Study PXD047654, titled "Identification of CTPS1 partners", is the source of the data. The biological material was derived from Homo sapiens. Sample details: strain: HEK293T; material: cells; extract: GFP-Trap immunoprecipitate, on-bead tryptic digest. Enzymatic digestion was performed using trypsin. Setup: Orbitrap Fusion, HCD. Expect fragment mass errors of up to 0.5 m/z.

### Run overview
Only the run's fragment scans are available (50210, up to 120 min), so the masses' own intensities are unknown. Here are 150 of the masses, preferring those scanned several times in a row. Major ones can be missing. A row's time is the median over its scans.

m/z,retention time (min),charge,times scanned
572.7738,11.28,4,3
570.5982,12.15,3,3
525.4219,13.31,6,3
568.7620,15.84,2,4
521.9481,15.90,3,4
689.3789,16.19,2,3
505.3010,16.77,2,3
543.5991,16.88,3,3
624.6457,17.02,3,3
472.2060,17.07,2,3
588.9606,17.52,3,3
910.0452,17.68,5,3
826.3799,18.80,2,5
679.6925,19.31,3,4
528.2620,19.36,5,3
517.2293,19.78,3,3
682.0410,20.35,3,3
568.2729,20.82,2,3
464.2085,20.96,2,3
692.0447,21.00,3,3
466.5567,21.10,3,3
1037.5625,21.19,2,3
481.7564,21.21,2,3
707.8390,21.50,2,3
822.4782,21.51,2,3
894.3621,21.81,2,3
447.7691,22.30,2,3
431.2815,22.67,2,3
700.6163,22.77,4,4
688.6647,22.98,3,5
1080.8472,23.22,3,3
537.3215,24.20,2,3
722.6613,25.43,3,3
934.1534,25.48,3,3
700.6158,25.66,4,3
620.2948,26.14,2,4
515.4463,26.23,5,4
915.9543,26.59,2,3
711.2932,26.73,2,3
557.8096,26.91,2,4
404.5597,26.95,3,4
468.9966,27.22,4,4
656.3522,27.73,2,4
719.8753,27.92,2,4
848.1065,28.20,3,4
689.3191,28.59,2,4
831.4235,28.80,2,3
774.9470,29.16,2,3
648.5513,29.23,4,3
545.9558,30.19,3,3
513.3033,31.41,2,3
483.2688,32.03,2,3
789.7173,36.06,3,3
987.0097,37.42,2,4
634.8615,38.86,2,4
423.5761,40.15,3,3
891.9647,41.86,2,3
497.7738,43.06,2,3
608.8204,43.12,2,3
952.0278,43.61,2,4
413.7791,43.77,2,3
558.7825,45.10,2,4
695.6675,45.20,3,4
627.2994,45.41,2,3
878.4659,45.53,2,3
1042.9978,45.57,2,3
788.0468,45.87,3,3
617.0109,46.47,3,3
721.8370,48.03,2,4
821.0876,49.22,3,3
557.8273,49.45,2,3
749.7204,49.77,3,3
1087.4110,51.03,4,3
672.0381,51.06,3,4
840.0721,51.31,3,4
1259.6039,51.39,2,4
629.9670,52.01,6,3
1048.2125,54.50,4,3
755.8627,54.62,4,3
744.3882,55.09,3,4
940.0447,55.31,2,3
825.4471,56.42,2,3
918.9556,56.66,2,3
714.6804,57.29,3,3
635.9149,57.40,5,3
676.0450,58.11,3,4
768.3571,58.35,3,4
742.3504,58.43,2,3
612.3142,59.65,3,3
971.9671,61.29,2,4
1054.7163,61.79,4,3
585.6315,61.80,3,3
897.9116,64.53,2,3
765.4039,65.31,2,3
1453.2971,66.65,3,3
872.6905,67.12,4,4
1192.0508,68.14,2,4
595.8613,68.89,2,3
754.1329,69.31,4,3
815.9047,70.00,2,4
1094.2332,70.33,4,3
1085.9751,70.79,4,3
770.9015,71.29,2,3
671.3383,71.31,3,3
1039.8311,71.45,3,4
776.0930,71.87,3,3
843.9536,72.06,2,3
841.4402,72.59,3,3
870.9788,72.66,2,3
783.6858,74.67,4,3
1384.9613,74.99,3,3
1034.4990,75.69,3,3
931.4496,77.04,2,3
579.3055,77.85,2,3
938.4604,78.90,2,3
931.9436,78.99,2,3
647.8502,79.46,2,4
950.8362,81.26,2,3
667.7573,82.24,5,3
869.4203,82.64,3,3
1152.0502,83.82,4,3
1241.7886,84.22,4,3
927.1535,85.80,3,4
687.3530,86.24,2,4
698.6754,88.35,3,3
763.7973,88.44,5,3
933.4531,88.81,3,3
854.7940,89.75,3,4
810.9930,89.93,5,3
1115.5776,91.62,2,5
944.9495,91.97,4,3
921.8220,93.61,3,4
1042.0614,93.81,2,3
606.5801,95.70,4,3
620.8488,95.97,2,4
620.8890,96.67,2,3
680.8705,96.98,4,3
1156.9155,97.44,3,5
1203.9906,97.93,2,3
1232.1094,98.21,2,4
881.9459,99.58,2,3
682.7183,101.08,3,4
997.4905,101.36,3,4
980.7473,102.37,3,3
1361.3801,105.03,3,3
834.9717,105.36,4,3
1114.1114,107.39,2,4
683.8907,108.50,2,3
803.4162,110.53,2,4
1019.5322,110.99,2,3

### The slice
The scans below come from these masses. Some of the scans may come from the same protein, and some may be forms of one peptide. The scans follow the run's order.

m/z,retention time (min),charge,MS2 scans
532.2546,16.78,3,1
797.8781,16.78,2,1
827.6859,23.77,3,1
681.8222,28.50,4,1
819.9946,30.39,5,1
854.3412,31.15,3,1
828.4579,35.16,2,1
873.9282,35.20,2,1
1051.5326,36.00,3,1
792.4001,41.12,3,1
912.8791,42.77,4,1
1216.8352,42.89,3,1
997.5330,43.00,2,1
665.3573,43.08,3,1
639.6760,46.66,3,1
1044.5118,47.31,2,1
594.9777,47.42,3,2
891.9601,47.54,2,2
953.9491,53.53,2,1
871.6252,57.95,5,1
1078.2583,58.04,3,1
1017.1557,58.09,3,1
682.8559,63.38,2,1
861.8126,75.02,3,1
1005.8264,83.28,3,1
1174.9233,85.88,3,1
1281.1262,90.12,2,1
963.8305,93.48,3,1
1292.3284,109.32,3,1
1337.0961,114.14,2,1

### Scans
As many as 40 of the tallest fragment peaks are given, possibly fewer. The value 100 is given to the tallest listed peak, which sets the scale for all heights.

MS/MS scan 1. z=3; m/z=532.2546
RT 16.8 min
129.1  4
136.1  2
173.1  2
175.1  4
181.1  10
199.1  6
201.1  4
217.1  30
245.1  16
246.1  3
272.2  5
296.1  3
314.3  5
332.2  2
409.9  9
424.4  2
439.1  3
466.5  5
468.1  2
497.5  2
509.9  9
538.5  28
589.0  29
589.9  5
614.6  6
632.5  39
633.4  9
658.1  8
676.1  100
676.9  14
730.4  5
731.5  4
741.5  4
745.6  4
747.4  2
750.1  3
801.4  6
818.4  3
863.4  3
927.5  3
Annotation: 175.1 is y1 | 272.2 is y2 | 747.4 is y6 | 818.4 is y7 | 409.9 is y7++ | 466.5 is y8++ | 509.9 is y9++ | 538.5 is y10++ | 589.0 is y11++ | 632.5 is y12++ | 676.1 is y13++ | 245.1 is b2 | 332.2 is b3 | 730.4 is y6-NH3 | 801.4 is y7-NH3 | 217.1 is a2
Ranked matches:
  DESSTGSLAMSTRPR, probability 99%

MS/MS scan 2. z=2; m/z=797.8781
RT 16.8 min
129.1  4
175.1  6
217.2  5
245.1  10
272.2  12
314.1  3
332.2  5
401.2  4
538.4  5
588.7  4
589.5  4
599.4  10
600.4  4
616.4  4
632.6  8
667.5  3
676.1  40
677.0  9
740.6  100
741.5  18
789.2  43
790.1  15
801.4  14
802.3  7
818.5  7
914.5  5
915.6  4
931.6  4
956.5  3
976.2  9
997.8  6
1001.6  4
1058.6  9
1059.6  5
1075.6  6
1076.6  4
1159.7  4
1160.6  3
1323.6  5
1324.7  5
The same neutral mass as scan 1, at another charge and at about the same time. Shared peaks include scan 1's b2, b3, y1, y2, y7, y10++, y12++ and y13++.
Annotation: 175.1 is y1 | 272.2 is y2 | 616.4 is y5 | 818.5 is y7 | 931.6 is y8 | 1075.6 is y10 | 538.4 is y10++ | 632.6 is y12++ | 676.1 is y13++ | 740.6 is y14++ | 245.1 is b2 | 332.2 is b3 | 1323.6 is b13 | 599.4 is y5-NH3 | 801.4 is y7-NH3 | 914.5 is y8-NH3 | 1001.6 is y9-NH3 | 1058.6 is y10-NH3 | 1159.7 is y11-NH3 | 314.1 is b3-H2O | 401.2 is b4-H2O | 217.2 is a2 | 789.2 is precursor-H2O++ | 600.4 is y5-NH3 isotope | 802.3 is y7-NH3 isotope | 1059.6 is y10-NH3 isotope | 1076.6 is y10 isotope | 1160.6 is y11-NH3 isotope | 1324.7 is b13 isotope
Ranked matches:
  DESSTGSLAMSTRPR, probability 99%

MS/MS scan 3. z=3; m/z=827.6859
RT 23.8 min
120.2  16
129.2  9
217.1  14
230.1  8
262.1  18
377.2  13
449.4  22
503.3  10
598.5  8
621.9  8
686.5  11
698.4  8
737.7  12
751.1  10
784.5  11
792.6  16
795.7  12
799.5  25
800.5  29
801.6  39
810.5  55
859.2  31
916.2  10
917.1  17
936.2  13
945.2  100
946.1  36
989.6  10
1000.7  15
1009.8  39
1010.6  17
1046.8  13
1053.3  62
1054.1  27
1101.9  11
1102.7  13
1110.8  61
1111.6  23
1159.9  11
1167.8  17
Annotation: 449.4 is y6++ | 621.9 is y9++ | 686.5 is y10++ | 751.1 is y11++ | 801.6 is y12++ | 859.2 is y13++ | 945.2 is y15++ | 1009.8 is y16++ | 1053.3 is y17++ | 1110.8 is y18++ | 1167.8 is y19++ | 262.1 is b2 | 377.2 is b3 | 129.2 is y1-H2O | 936.2 is y15-H2O++ | 792.6 is y12-H2O++ or b14++ | 120.2 is Imm-F
Ranked matches:
  FNDSEGDDTEETEDYRQFRK, probability 99%

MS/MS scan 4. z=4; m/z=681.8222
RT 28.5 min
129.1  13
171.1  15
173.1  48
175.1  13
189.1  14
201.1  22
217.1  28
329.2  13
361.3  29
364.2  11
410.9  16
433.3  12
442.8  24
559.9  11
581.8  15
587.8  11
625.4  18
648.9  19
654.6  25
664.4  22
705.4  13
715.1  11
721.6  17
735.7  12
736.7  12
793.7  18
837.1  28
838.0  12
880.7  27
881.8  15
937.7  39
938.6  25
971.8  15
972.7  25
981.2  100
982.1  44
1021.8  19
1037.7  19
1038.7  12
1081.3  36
Annotation: 705.4 is y6 | 735.7 is y13++ | 793.7 is y14++ | 837.1 is y15++ | 880.7 is y16++ | 937.7 is y17++ | 625.4 is y17+++ | 981.2 is y18++ | 654.6 is y18+++ | 1081.3 is y20++ | 217.1 is b2 | 364.2 is b3 | 129.1 is y1-H2O | 433.3 is b4-H2O | 189.1 is a2
Ranked matches:
  TDFSLSISNSSDVSAKDKHAEDNEK, probability 90%

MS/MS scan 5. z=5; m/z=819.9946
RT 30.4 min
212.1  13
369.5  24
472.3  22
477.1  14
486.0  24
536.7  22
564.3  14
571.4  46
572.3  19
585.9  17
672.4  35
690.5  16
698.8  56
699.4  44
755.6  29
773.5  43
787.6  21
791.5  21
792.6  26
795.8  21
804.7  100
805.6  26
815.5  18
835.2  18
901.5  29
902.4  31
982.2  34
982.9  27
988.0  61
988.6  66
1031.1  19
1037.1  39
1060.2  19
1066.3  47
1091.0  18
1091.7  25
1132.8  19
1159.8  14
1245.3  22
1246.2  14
Annotation: 564.3 is y6 | 815.5 is y8 | 585.9 is y11++ | 804.7 is y15++ | 1091.0 is y21++ | 1159.8 is y22++ | 835.2 is y24+++ | 988.0 is y29+++ | 1037.1 is y30+++ | 1066.3 is y31+++ | 472.3 is b4 | 571.4 is b5 | 672.4 is b6 | 901.5 is b8 | 988.6 is b9 | 1245.3 is b24++ | 698.8 is y20+++ or y13++ | 773.5 is b7 or y22+++ | 1132.8 is b22++ or b32+++ | 572.3 is b5 isotope
Ranked matches:
  RPFAVTTQSFGSNAEGQHSGFGPQPNPEKVQNHSGSSAR, probability 99%

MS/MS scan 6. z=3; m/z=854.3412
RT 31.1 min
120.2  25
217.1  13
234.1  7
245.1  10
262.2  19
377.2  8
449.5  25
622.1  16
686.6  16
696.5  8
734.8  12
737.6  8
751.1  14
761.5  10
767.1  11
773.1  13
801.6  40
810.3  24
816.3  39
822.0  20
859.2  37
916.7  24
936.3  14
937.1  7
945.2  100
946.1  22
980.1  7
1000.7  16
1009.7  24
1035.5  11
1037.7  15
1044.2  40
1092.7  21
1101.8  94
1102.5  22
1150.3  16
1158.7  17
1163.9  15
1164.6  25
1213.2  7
Relative to scan 3, this peptide measures about 79.97 Da heavier. The peaks in common include scan 3's y6++, y9++, y10++, y11++, y12++, y13++, y15++ and y16++.
Annotation: 449.5 is y6++ | 622.1 is y9++ | 686.6 is y10++ | 751.1 is y11++ | 801.6 is y12++ | 859.2 is y13++ | 916.7 is y14++ | 945.2 is y15++ | 1009.7 is y16++ | 1150.3 is y18++ | 262.2 is b2 | 377.2 is b3 | 1000.7 is y16-H2O++ | 1101.8 is y18-H3PO4++ | 245.1 is b2-NH3 | 234.1 is a2 | 1044.2 is y17-H3PO4++ or b9-NH3 | 1158.7 is y19-H3PO4++ or b19-H3PO4++ | 822.0 is precursor-H3PO4+++ | 120.2 is Imm-F
Ranked matches:
  FNDS[+79.9663]EGDDTEETEDYRQFRK, probability 95%

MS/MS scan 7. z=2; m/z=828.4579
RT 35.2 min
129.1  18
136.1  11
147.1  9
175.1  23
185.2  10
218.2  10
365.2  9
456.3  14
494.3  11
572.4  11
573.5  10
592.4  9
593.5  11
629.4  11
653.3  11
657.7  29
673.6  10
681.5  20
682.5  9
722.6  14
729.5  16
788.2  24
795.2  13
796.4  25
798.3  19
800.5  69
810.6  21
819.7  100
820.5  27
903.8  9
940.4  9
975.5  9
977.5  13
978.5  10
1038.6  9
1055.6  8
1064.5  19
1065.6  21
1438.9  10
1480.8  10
Annotation: 147.1 is y1 | 218.2 is y2 | 592.4 is y6 | 975.5 is y10 | 681.5 is b6 | 1064.5 is b10 | 1438.9 is b14 | 653.3 is a6 | 129.1 is a1 or y1-H2O | 819.7 is precursor-H2O++ | 682.5 is b6 isotope
Ranked matches:
  RALLNLPGTQTSGEAK, probability 90%

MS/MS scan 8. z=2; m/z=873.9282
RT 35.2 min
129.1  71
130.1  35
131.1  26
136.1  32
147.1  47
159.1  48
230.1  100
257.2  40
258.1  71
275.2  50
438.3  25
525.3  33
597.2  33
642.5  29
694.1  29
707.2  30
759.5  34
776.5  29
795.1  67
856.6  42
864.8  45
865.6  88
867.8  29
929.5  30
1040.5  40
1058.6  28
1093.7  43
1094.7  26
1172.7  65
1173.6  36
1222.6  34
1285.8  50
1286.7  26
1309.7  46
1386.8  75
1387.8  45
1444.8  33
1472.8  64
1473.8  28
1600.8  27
Annotation: 147.1 is y1 | 275.2 is y2 | 438.3 is y3 | 525.3 is y4 | 929.5 is y7 | 1058.6 is y8 | 1172.7 is y9 | 1285.8 is y10 | 1386.8 is y11 | 694.1 is y11++ | 759.5 is y12++ | 795.1 is y13++ | 159.1 is b2 | 230.1 is b3 | 1222.6 is b11 | 1309.7 is b12 | 1472.8 is b13 | 1600.8 is b14 | 129.1 is y1-H2O | 257.2 is y2-H2O | 258.1 is y2-NH3 | 864.8 is precursor-H2O++ | 136.1 is Imm-Y | 1173.6 is y9 isotope | 1286.7 is y10 isotope | 1387.8 is y11 isotope | 1473.8 is b13 isotope
Ranked matches:
  SAAMTLNERFTSYQK, probability 99%

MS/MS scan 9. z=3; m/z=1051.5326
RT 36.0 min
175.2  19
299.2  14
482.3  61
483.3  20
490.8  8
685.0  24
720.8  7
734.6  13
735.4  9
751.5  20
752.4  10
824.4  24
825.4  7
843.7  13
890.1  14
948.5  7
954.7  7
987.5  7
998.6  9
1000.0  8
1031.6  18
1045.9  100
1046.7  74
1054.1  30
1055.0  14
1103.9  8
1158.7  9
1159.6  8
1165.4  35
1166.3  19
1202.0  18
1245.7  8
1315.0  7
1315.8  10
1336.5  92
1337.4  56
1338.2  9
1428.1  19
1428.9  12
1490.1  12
Annotation: 175.2 is y1 | 482.3 is y4 | 751.5 is y7 | 1158.7 is y11 | 1245.7 is y12 | 843.7 is y17++ | 1165.4 is y23++ | 1315.0 is y26++ | 1428.1 is y28++ | 299.2 is b3 | 824.4 is b8 | 490.8 is b9++ | 685.0 is b13++ | 734.6 is b14++ | 954.7 is b19++ | 1046.7 is b21++ | 1103.9 is b22++ | 1202.0 is b24++ | 1336.5 is b27++ | 1490.1 is b30++ | 948.5 is y19-H2O++ | 1045.9 is precursor-H2O+++ | 483.3 is y4 isotope | 752.4 is y7 isotope | 825.4 is b8 isotope | 1159.6 is y11 isotope
Ranked matches:
  AARPEIADRATSEVPGSQASPNPVPGDGLHR, probability 90%

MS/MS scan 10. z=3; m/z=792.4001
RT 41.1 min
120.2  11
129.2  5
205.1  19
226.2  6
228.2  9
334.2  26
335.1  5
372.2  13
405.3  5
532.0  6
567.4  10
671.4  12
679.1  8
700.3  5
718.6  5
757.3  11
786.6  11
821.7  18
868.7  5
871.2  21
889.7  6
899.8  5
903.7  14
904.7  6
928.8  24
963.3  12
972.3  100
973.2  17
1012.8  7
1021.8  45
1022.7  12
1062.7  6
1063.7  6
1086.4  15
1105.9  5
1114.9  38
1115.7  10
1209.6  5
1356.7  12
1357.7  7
Annotation: 372.2 is y3 | 671.4 is y6 | 700.3 is y12++ | 757.3 is y13++ | 821.7 is y14++ | 871.2 is y15++ | 928.8 is y16++ | 972.3 is y17++ | 1021.8 is y18++ | 1086.4 is y19++ | 1114.9 is y20++ | 205.1 is b2 | 334.2 is b3 | 129.2 is y1-H2O | 963.3 is y17-H2O++ | 1012.8 is y18-H2O++ | 405.3 is a4 | 120.2 is Imm-F
Ranked matches:
  FGEVSDVEIITRKDDQGNPQK, probability 99%

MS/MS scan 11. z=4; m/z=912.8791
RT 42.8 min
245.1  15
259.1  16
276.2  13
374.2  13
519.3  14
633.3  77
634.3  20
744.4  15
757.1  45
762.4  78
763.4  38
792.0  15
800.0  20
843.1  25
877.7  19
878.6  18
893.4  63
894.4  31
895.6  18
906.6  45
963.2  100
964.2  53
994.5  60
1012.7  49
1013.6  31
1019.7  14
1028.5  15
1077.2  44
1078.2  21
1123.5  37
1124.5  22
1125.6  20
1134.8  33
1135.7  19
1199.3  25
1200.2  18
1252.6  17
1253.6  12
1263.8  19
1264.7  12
Annotation: none
Ranked matches: no confident match

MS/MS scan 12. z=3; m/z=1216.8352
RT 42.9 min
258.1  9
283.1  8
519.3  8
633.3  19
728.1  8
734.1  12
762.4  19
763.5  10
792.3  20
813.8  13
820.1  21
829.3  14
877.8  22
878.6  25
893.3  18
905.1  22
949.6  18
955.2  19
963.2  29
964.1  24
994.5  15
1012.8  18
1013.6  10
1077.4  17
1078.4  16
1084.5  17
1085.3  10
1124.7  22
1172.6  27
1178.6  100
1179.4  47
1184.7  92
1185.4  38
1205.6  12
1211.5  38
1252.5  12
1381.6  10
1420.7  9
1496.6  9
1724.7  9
Annotation: 519.3 is y4 | 633.3 is y5 | 762.4 is y6 | 893.3 is y7 | 994.5 is y8 | 1252.5 is y10 | 1381.6 is y11 | 1496.6 is y12 | 1724.7 is y14 | 1179.4 is y20++ | 1084.5 is y27+++ | 728.1 is b12++ | 877.8 is b15++ | 1012.8 is b18++ | 1077.4 is b19++ | 258.1 is y2-H2O | 792.3 is b7-H2O or b13++ | 829.3 is b15-H3PO4++ or y21+++ | 963.2 is b17++ or b25+++ | 763.5 is y6 isotope
Ranked matches:
  SGSS[+79.9663]PKWTHDKYQGDGIVEDEEETMENNEEK, probability 60%
  SGS[+79.9663]SPKWTHDKYQGDGIVEDEEETMENNEEK, probability 15%
  S[+79.9663]GSSPKWTHDKYQGDGIVEDEEETMENNEEK, probability 10%
  SGSSPKWTHDKY[+79.9663]QGDGIVEDEEETMENNEEK, probability 5%
Localization is not certain.

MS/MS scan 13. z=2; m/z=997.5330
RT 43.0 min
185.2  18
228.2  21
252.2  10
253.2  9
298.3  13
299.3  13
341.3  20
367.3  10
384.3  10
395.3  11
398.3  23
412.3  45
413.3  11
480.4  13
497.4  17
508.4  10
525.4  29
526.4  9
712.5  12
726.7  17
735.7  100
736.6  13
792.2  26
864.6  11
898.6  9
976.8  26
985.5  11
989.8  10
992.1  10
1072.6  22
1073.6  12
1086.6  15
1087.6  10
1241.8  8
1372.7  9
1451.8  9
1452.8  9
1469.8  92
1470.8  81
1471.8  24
Annotation: 341.3 is y3 | 398.3 is y4 | 712.5 is y7 | 898.6 is y9 | 985.5 is y10 | 1086.6 is y11 | 1372.7 is y14 | 1469.8 is y15 | 735.7 is y15++ | 792.2 is y16++ | 185.2 is b2 | 298.3 is b3 | 412.3 is b4 | 525.4 is b5 | 1451.8 is y15-H2O | 1452.8 is y15-NH3 | 726.7 is y15-H2O++ | 395.3 is b4-NH3 | 508.4 is b5-NH3 | 384.3 is a4 | 497.4 is a5 | 413.3 is b4 isotope | 526.4 is b5 isotope | 1087.6 is y11 isotope | 1470.8 is y15 isotope
Ranked matches:
  ALLNLPGTQTSGEAKDGPPK, probability 99%

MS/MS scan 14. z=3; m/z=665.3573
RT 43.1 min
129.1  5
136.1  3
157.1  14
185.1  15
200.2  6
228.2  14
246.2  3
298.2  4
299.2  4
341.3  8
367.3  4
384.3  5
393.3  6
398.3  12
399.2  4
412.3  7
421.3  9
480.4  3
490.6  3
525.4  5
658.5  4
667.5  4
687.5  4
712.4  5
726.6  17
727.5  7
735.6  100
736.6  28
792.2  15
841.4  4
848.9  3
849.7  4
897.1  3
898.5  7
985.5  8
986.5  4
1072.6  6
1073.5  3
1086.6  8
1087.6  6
The same neutral mass as scan 13, at another charge and at about the same time. Recurring here: that scan's y3, y4, y7, y9, y10, y11, y15++ and y16++.
Annotation: 341.3 is y3 | 398.3 is y4 | 712.4 is y7 | 841.4 is y8 | 421.3 is y8++ | 898.5 is y9 | 985.5 is y10 | 1086.6 is y11 | 658.5 is y13++ | 735.6 is y15++ | 792.2 is y16++ | 848.9 is y17++ | 185.1 is b2 | 298.2 is b3 | 412.3 is b4 | 525.4 is b5 | 129.1 is y1-H2O | 726.6 is y15-H2O++ | 157.1 is a2 | 384.3 is a4 | 399.2 is y4 isotope | 986.5 is y10 isotope | 1087.6 is y11 isotope
Ranked matches:
  ALLNLPGTQTSGEAKDGPPK, probability 99%

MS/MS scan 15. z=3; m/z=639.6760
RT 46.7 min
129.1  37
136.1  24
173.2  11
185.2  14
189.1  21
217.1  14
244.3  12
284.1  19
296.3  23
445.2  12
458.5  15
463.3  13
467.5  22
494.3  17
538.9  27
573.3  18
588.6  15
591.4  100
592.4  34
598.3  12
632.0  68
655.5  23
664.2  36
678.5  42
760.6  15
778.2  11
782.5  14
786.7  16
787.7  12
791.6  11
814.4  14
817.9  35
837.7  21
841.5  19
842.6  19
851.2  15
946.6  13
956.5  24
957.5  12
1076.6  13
Annotation: 284.1 is y2 | 494.3 is y4 | 591.4 is y5 | 296.3 is y5++ | 678.5 is y6 | 841.5 is y7 | 956.5 is y8 | 851.2 is y14++ | 217.1 is b2 | 173.2 is b3++ | 814.4 is b7 | 1076.6 is b9 | 538.9 is b9++ | 664.2 is b11++ | 817.9 is b14++ | 129.1 is y1-H2O | 573.3 is y5-H2O | 778.2 is y13-H2O++ | 189.1 is a2 | 136.1 is Imm-Y | 592.4 is y5 isotope | 957.5 is y8 isotope
Ranked matches:
  SEKLKDLFDYSPPLHK, probability 99%

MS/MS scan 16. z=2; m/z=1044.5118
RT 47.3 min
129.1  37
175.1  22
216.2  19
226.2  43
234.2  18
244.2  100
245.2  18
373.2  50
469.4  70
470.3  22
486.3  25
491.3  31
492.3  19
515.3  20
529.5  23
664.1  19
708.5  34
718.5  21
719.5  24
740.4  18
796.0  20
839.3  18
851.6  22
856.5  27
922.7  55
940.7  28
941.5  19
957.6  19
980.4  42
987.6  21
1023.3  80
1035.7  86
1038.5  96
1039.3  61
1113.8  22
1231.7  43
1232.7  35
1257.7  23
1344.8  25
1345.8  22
Annotation: 469.4 is y4 | 941.5 is y8 | 1232.7 is y10 | 987.6 is y16++ | 373.2 is b3 | 486.3 is b4 | 856.5 is b7 | 129.1 is y1-H2O | 839.3 is b7-NH3 | 216.2 is a2 | 226.2 is y2-H2O or b2-H2O | 244.2 is b2 or y2 | 1035.7 is precursor-H2O++ | 470.3 is y4 isotope
Ranked matches:
  NEELEQLYQDQ[+0.9840]EVPKPK, probability 45%
  NEELEQLYQ[+0.9840]DQEVPKPK, probability 40%
  NEELEQ[+0.9840]LYQDQEVPKPK, probability 10%
Localization is not certain.

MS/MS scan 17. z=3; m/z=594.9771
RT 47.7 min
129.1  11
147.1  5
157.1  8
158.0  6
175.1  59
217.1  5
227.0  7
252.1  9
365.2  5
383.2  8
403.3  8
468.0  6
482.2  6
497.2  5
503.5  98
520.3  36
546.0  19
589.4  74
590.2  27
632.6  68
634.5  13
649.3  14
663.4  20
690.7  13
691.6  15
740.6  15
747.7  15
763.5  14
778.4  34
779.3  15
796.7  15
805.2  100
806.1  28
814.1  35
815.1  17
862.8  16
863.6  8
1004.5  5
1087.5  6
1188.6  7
Annotation: 175.1 is y1 | 403.3 is y3 | 663.4 is y5 | 503.5 is y8++ | 632.6 is y10++ | 740.6 is y12++ | 814.1 is y13++ | 520.3 is b4 | 649.3 is b5 | 778.4 is b6 | 634.5 is b10++ | 690.7 is b11++ | 747.7 is b12++ | 805.2 is b13++ | 157.1 is y1-H2O | 1004.5 is b8-NH3 | 129.1 is a1 | 779.3 is b6 isotope
Ranked matches:
  RFTDEESRVFLLDR, probability 99%

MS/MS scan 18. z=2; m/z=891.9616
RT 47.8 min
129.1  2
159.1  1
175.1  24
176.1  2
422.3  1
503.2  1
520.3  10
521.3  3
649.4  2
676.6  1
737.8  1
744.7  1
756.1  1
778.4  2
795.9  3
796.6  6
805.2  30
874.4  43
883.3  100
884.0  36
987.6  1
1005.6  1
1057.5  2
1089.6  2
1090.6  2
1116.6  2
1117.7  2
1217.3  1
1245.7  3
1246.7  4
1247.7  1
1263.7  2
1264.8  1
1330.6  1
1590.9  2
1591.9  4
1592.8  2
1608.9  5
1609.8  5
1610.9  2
The same neutral mass as scan 17, at another charge and at about the same time. Recurring here: that scan's b4, b5, b6 and y1.
Annotation: 175.1 is y1 | 520.3 is b4 | 649.4 is b5 | 778.4 is b6 | 987.6 is y8-H2O | 1245.7 is y10-H2O | 1246.7 is y10-NH3 | 1590.9 is b13-H2O | 1591.9 is b13-NH3 | 129.1 is a1 | 805.2 is b13++ or y13-H2O++ | 883.3 is precursor-H2O++ | 521.3 is b4 isotope | 1247.7 is y10-NH3 isotope | 1592.8 is b13-NH3 isotope
Ranked matches:
  RFTDEESRVFLLDR, probability 90%

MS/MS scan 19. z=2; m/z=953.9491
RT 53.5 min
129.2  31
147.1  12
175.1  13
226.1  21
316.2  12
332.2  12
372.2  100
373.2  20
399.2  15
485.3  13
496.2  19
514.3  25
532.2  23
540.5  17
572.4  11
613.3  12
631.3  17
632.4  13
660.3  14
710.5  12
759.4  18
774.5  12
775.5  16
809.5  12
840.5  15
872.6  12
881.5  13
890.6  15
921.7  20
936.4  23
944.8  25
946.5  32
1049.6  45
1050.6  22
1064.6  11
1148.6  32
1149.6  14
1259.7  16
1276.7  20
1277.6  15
Annotation: 147.1 is y1 | 372.2 is y3 | 485.3 is y4 | 572.4 is y5 | 946.5 is y8 | 1049.6 is y9 | 1148.6 is y10 | 1276.7 is y11 | 316.2 is b3 | 532.2 is b5 | 631.3 is b6 | 759.4 is b7 | 129.2 is y1-H2O | 1259.7 is y11-NH3 | 399.2 is b4-H2O | 514.3 is b5-H2O | 613.3 is b6-H2O | 840.5 is b8-H2O | 944.8 is precursor-H2O++ | 373.2 is y3 isotope | 1050.6 is y9 isotope | 1149.6 is y10 isotope | 1277.6 is y11 isotope
Ranked matches:
  EADTDVQVCPNYSIPQK, probability 99%

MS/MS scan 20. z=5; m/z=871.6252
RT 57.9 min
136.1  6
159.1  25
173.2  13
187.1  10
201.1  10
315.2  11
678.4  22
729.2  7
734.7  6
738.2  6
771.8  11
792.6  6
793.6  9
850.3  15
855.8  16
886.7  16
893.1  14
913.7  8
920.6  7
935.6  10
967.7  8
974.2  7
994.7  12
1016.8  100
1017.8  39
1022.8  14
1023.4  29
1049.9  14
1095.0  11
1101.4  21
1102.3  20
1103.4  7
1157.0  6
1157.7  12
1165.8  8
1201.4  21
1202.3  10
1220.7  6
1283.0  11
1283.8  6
Annotation: 920.6 is y8 | 1220.7 is y11 | 886.7 is y16++ | 1016.8 is y18++ | 1101.4 is y20++ | 734.7 is y20+++ | 1165.8 is y21++ | 1201.4 is y22++ | 855.8 is y23+++ | 187.1 is b2 | 315.2 is b3 | 1157.7 is b10 | 935.6 is b8-H2O | 159.1 is a2 | 136.1 is Imm-Y
Ranked matches:
  SVQFLIQHGFNFNQQYAQGIPYHKGNDKGDESQSQSVR with an M+2 precursor, probability 85%
  another sequence or form, probability 15%

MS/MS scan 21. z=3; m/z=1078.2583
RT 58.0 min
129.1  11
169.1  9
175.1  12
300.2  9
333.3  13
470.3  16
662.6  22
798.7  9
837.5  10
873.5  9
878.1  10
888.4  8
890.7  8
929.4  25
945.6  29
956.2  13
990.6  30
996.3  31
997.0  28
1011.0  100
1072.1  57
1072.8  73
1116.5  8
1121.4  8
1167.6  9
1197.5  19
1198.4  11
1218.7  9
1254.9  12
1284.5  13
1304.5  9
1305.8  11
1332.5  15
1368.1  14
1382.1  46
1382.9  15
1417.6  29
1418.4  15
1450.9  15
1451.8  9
Annotation: 333.3 is y3 | 470.3 is y4 | 1167.6 is y11 | 662.6 is y12++ | 1197.5 is y22++ | 798.7 is y22+++ | 1254.9 is y23++ | 1417.6 is y26++ | 1011.0 is y28+++ | 300.2 is b3 | 1332.5 is b25++ | 1382.1 is b26++ | 996.3 is b28+++ | 129.1 is y1-H2O | 1305.8 is y12-H2O | 175.1 is a2 | 888.4 is b17-H2O++ or b25+++ | 1072.1 is precursor-H2O+++
Ranked matches:
  MAPVPLDDSNRPASLTKDRLLASTLVHSVK with an M+1 precursor, probability 90%

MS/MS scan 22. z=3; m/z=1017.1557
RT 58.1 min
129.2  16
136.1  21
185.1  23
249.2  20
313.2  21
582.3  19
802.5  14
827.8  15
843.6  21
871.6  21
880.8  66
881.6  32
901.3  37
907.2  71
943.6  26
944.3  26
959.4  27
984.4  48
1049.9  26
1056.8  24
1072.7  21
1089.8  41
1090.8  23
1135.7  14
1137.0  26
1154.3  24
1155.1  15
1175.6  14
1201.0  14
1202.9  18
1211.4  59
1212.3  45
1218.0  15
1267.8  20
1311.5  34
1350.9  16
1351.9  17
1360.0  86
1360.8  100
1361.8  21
Annotation: 802.5 is y7 | 880.8 is y15++ | 1089.8 is y19++ | 1154.3 is y20++ | 1211.4 is y21++ | 1267.8 is y22++ | 1311.5 is y23++ | 1360.0 is y24++ | 907.2 is y24+++ | 129.2 is y1-H2O | 1350.9 is y24-H2O++ | 185.1 is b2-H2O | 313.2 is b3-H2O | 871.6 is y15-H2O++ or b8
Ranked matches:
  TTQPSINESESDPFEVVRDDFKSGVHK with an M+1 precursor, probability 70%
  TTQPSIN[+0.9840]ESESDPFEVVRDDFKSGVHK, probability 15%
Deamidation and a 13C precursor both add about 1 Da.

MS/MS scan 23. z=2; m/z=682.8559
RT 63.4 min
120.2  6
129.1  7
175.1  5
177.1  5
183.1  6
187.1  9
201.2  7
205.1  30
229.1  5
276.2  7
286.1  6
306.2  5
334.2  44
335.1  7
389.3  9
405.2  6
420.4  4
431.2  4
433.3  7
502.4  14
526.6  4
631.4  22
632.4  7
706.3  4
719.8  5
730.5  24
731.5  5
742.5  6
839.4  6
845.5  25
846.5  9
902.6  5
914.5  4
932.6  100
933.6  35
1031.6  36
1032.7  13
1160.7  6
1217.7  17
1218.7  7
Annotation: 175.1 is y1 | 276.2 is y2 | 389.3 is y3 | 502.4 is y4 | 631.4 is y5 | 730.5 is y6 | 845.5 is y7 | 932.6 is y8 | 1031.6 is y9 | 1160.7 is y10 | 1217.7 is y11 | 205.1 is b2 | 334.2 is b3 | 433.3 is b4 | 914.5 is y8-H2O | 187.1 is b2-H2O | 177.1 is a2 | 306.2 is a3 | 405.2 is a4 | 706.3 is a7 | 632.4 is y5 isotope | 731.5 is y6 isotope | 846.5 is y7 isotope | 933.6 is y8 isotope | 1032.7 is y9 isotope | 1218.7 is y11 isotope
Ranked matches:
  FGEVSDVEIITR, probability 99%

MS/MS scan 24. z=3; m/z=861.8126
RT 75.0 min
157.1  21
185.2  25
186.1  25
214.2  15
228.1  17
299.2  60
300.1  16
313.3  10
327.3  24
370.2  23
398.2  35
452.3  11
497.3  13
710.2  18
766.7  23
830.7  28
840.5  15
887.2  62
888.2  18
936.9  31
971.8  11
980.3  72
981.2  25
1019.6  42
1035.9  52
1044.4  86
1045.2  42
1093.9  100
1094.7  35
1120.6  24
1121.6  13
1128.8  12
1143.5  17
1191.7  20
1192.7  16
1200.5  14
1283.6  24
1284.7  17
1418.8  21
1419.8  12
Annotation: 452.3 is y9++ | 1191.7 is y12 | 1418.8 is y14 | 710.2 is y14++ | 766.7 is y15++ | 830.7 is y16++ | 887.2 is y17++ | 936.9 is y18++ | 980.3 is y19++ | 1044.4 is y20++ | 1093.9 is y21++ | 1143.5 is y22++ | 1200.5 is y23++ | 185.2 is b2 | 299.2 is b3 | 398.2 is b4 | 497.3 is b5 | 313.3 is b6++ | 157.1 is a2 | 370.2 is y4-H2O or a4 | 1192.7 is y12 isotope | 1419.8 is y14 isotope
Ranked matches:
  ALNVVQSVLQINLSNSTNRGSVAAK, probability 99%

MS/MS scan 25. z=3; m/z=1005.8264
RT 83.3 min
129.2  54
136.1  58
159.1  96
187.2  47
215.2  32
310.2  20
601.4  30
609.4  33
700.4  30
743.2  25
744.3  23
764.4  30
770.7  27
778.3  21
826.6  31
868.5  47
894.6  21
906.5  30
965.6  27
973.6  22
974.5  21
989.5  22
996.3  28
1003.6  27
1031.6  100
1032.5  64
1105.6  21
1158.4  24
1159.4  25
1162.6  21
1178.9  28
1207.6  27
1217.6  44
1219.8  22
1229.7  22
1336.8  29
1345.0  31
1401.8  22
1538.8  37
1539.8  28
Annotation: 310.2 is y2 | 601.4 is y4 | 764.4 is y5 | 1207.6 is y9 | 1538.8 is y12 | 826.6 is y13++ | 1158.4 is y18++ | 1345.0 is y21++ | 215.2 is b2 | 700.4 is b6 | 868.5 is b8 | 1031.6 is b9 | 1217.6 is b10 | 609.4 is b10++ | 129.2 is y1-H2O | 989.5 is y7-NH3 | 187.2 is a2 | 1003.6 is a9 | 136.1 is Imm-Y | 159.1 is Imm-W | 1032.5 is b9 isotope | 1539.8 is y12 isotope
Ranked matches:
  TLLKEDPAYWFLSDENSLEYKYYK, probability 99%

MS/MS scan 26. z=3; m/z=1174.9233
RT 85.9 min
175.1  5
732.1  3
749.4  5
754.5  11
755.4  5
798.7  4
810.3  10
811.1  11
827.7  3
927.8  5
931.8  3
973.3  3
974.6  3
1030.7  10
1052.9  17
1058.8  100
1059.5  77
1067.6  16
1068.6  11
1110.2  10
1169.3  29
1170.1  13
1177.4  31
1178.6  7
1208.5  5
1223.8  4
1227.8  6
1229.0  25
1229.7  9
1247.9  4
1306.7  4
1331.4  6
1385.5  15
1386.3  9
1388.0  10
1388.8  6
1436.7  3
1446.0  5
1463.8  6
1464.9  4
Annotation: 175.1 is y1 | 754.5 is y8 | 1067.6 is y11 | 1463.8 is y15 | 810.3 is y16++ | 931.8 is y18++ | 1331.4 is y25++ | 1388.0 is y26++ | 749.4 is b6 | 1030.7 is b17++ | 1059.5 is b18++ | 1229.0 is b21++ | 1385.5 is b24++ | 1388.8 is y14-H2O | 1052.9 is y29-H2O+++ or y29-NH3+++ | 1169.3 is precursor-H2O+++ | 755.4 is y8 isotope | 1068.6 is y11 isotope | 1464.9 is y15 isotope
Ranked matches:
  SFDQRDLAQDEAVWLERGPLEPSEPAVVAAAR, probability 90%

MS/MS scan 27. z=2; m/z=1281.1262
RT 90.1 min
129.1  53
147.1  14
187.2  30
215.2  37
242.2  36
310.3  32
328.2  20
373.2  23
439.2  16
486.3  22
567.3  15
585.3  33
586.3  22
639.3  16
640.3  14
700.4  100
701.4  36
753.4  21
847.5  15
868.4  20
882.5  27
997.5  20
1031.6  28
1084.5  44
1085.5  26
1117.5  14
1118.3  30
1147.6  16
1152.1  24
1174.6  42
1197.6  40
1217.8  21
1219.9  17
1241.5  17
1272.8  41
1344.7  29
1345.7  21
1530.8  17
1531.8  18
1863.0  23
Against scan 25, the neutral mass is about 454.22 Da lighter. Shared peaks include scan 25's b2, b6, b8, b9, b10 and y2. Moved by the same mass: that scan's y4 to 147.1 (y1 here), y9 to 753.4 (y6 here), y12 to 1084.5 (y9 here).
Annotation: 147.1 is y1 | 310.3 is y2 | 439.2 is y3 | 639.3 is y5 | 753.4 is y6 | 882.5 is y7 | 997.5 is y8 | 1084.5 is y9 | 1197.6 is y10 | 1344.7 is y11 | 1530.8 is y12 | 847.5 is y13++ | 215.2 is b2 | 328.2 is b3 | 585.3 is b5 | 700.4 is b6 | 868.4 is b8 | 1031.6 is b9 | 1217.8 is b10 | 129.1 is y1-H2O | 567.3 is b5-H2O | 187.2 is a2 | 1117.5 is y18++ or b19-H2O++ | 701.4 is b6 isotope | 1085.5 is y9 isotope | 1345.7 is y11 isotope | 1531.8 is y12 isotope
Ranked matches:
  TLLKEDPAYWFLSDENSLEYK, probability 99%

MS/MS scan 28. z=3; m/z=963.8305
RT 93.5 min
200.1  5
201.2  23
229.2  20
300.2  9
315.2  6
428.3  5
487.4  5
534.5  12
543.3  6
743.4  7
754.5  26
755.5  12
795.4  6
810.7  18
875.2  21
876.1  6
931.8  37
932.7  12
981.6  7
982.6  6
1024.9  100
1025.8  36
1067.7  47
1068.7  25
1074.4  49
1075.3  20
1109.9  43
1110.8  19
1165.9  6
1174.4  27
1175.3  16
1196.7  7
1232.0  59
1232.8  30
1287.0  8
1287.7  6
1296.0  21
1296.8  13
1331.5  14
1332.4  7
Relative to scan 26, this peptide measures about 633.28 Da lighter. Shared peaks include that scan's y8, y11, y16++, y18++ and y25++.
Annotation: 487.4 is y5 | 754.5 is y8 | 1067.7 is y11 | 534.5 is y11++ | 1196.7 is y12 | 810.7 is y16++ | 875.2 is y17++ | 931.8 is y18++ | 1024.9 is y19++ | 1074.4 is y20++ | 1109.9 is y21++ | 1174.4 is y22++ | 1232.0 is y23++ | 1296.0 is y24++ | 1331.5 is y25++ | 229.2 is b2 | 300.2 is b3 | 428.3 is b4 | 543.3 is b5 | 743.4 is b7 | 201.2 is a2 | 755.5 is y8 isotope
Ranked matches:
  DLAQDEAVWLERGPLEPSEPAVVAAAR, probability 99%

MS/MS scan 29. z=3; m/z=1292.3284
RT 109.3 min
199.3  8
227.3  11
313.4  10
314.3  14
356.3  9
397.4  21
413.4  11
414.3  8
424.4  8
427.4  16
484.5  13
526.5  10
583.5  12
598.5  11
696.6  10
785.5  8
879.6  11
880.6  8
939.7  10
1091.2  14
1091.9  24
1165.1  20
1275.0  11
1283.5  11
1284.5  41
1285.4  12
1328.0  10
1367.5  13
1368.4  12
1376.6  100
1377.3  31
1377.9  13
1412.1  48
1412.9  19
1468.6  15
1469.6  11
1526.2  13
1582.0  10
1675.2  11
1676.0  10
Annotation: 397.4 is y3 | 313.4 is y5++ | 1165.1 is y19++ | 1284.5 is y22++ | 1328.0 is y23++ | 1376.6 is y24++ | 1412.1 is y25++ | 1468.6 is y26++ | 1526.2 is y27++ | 1675.2 is y30++ | 227.3 is b2 | 356.3 is b3 | 427.4 is b4 | 526.5 is b5 | 583.5 is b6 | 696.6 is b7 | 939.7 is b9 | 199.3 is a2 or y3++ | 1091.9 is b21++ or y18++
Ranked matches:
  ILEAVGLQDIAPSPAAFPN[+0.9840]FEDSTLFGREYIDHLK, probability 85%
  another sequence or form, probability 15%

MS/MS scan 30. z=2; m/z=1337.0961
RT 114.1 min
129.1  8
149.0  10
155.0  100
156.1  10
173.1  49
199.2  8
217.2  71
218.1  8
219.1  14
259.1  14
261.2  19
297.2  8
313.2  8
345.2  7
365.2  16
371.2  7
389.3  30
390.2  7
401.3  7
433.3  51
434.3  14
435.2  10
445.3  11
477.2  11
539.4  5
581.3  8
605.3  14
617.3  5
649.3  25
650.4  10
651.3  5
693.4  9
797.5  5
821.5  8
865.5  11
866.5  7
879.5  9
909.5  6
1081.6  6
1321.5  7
Annotation: none
Ranked matches: unidentified

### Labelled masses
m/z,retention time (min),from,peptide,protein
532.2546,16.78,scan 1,DESSTGSLAMSTRPR,NOL8
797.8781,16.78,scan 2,DESSTGSLAMSTRPR,NOL8
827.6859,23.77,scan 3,FNDSEGDDTEETEDYRQFRK,BCLAF1
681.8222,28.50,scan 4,TDFSLSISNSSDVSAKDKHAEDNEK,NOL8
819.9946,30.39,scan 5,RPFAVTTQSFGSNAEGQHSGFGPQPNPEKVQNHSGSSAR,LENG8
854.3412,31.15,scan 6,FNDS[+79.9663]EGDDTEETEDYRQFRK,BCLAF1
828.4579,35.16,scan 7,RALLNLPGTQTSGEAK,TOE1
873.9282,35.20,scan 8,SAAMTLNERFTSYQK,BCLAF1
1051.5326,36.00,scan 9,AARPEIADRATSEVPGSQASPNPVPGDGLHR,TOE1
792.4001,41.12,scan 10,FGEVSDVEIITRKDDQGNPQK,NOL8
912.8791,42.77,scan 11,unknown,-
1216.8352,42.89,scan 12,SGSS[+79.9663]PKWTHDKYQGDGIVEDEEETMENNEEK (site uncertain),BCLAF1
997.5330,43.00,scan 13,ALLNLPGTQTSGEAKDGPPK,TOE1
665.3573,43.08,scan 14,ALLNLPGTQTSGEAKDGPPK,TOE1
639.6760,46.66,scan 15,SEKLKDLFDYSPPLHK,BCLAF1
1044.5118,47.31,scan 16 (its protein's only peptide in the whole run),NEELEQLYQDQ[+0.9840]EVPKPK (site uncertain),PNPO (rests on one peptide)
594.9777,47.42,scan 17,RFTDEESRVFLLDR,BCLAF1
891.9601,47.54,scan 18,RFTDEESRVFLLDR,BCLAF1
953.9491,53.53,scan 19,EADTDVQVCPNYSIPQK,TRMT1L
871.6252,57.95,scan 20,SVQFLIQHGFNFNQQYAQGIPYHKGNDKGDESQSQSVR with an M+2 precursor,TOE1
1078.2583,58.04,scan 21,MAPVPLDDSNRPASLTKDRLLASTLVHSVK with an M+1 precursor,BCLAF1
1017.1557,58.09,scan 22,TTQPSINESESDPFEVVRDDFKSGVHK with an M+1 precursor (uncertain),NOL8
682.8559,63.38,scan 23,FGEVSDVEIITR,NOL8
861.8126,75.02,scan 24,ALNVVQSVLQINLSNSTNRGSVAAK,NOL8
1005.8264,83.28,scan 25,TLLKEDPAYWFLSDENSLEYKYYK,SUGP2
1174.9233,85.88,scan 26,SFDQRDLAQDEAVWLERGPLEPSEPAVVAAAR,MPG
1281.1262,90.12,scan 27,TLLKEDPAYWFLSDENSLEYK,SUGP2
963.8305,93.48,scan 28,DLAQDEAVWLERGPLEPSEPAVVAAAR,MPG
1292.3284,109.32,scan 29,ILEAVGLQDIAPSPAAFPN[+0.9840]FEDSTLFGREYIDHLK,SUGP2
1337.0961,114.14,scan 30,unknown,-

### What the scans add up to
- Scans 1, 2, 4, 10, 22, 23 and 24: 6 peptides of Nucleolar protein 8 (NOL8, Q76FK4). These scans cover residues 31-51, 226-240, 321-347, 736-760 and 915-939 of its 1167 residues.
- Scans 3, 6, 8, 12, 15, 17, 18 and 21: 6 peptides of Bcl-2-associated transcription factor 1 (BCLAF1, Q9NYF8). These scans cover residues 339-352, 394-413, 502-517, 551-580, 623-637 and 881-911 of its 920 residues.
- Scans 7, 9, 13, 14 and 20: 4 peptides of Target of EGR1 protein 1 (TOE1, Q96GM8). These scans cover residues 137-174, 347-367 and 409-439 of its 510 residues.
- Scans 25, 27 and 29: 3 peptides of SURP and G-patch domain-containing protein 2 (SUGP2, Q8IX01). These scans cover residues 498-532 and 608-631 of its 1082 residues.
- Scans 26 and 28: 2 peptides of DNA-3-methyladenine glycosylase (MPG, P29372). These scans cover residues 230-261 of its 298 residues.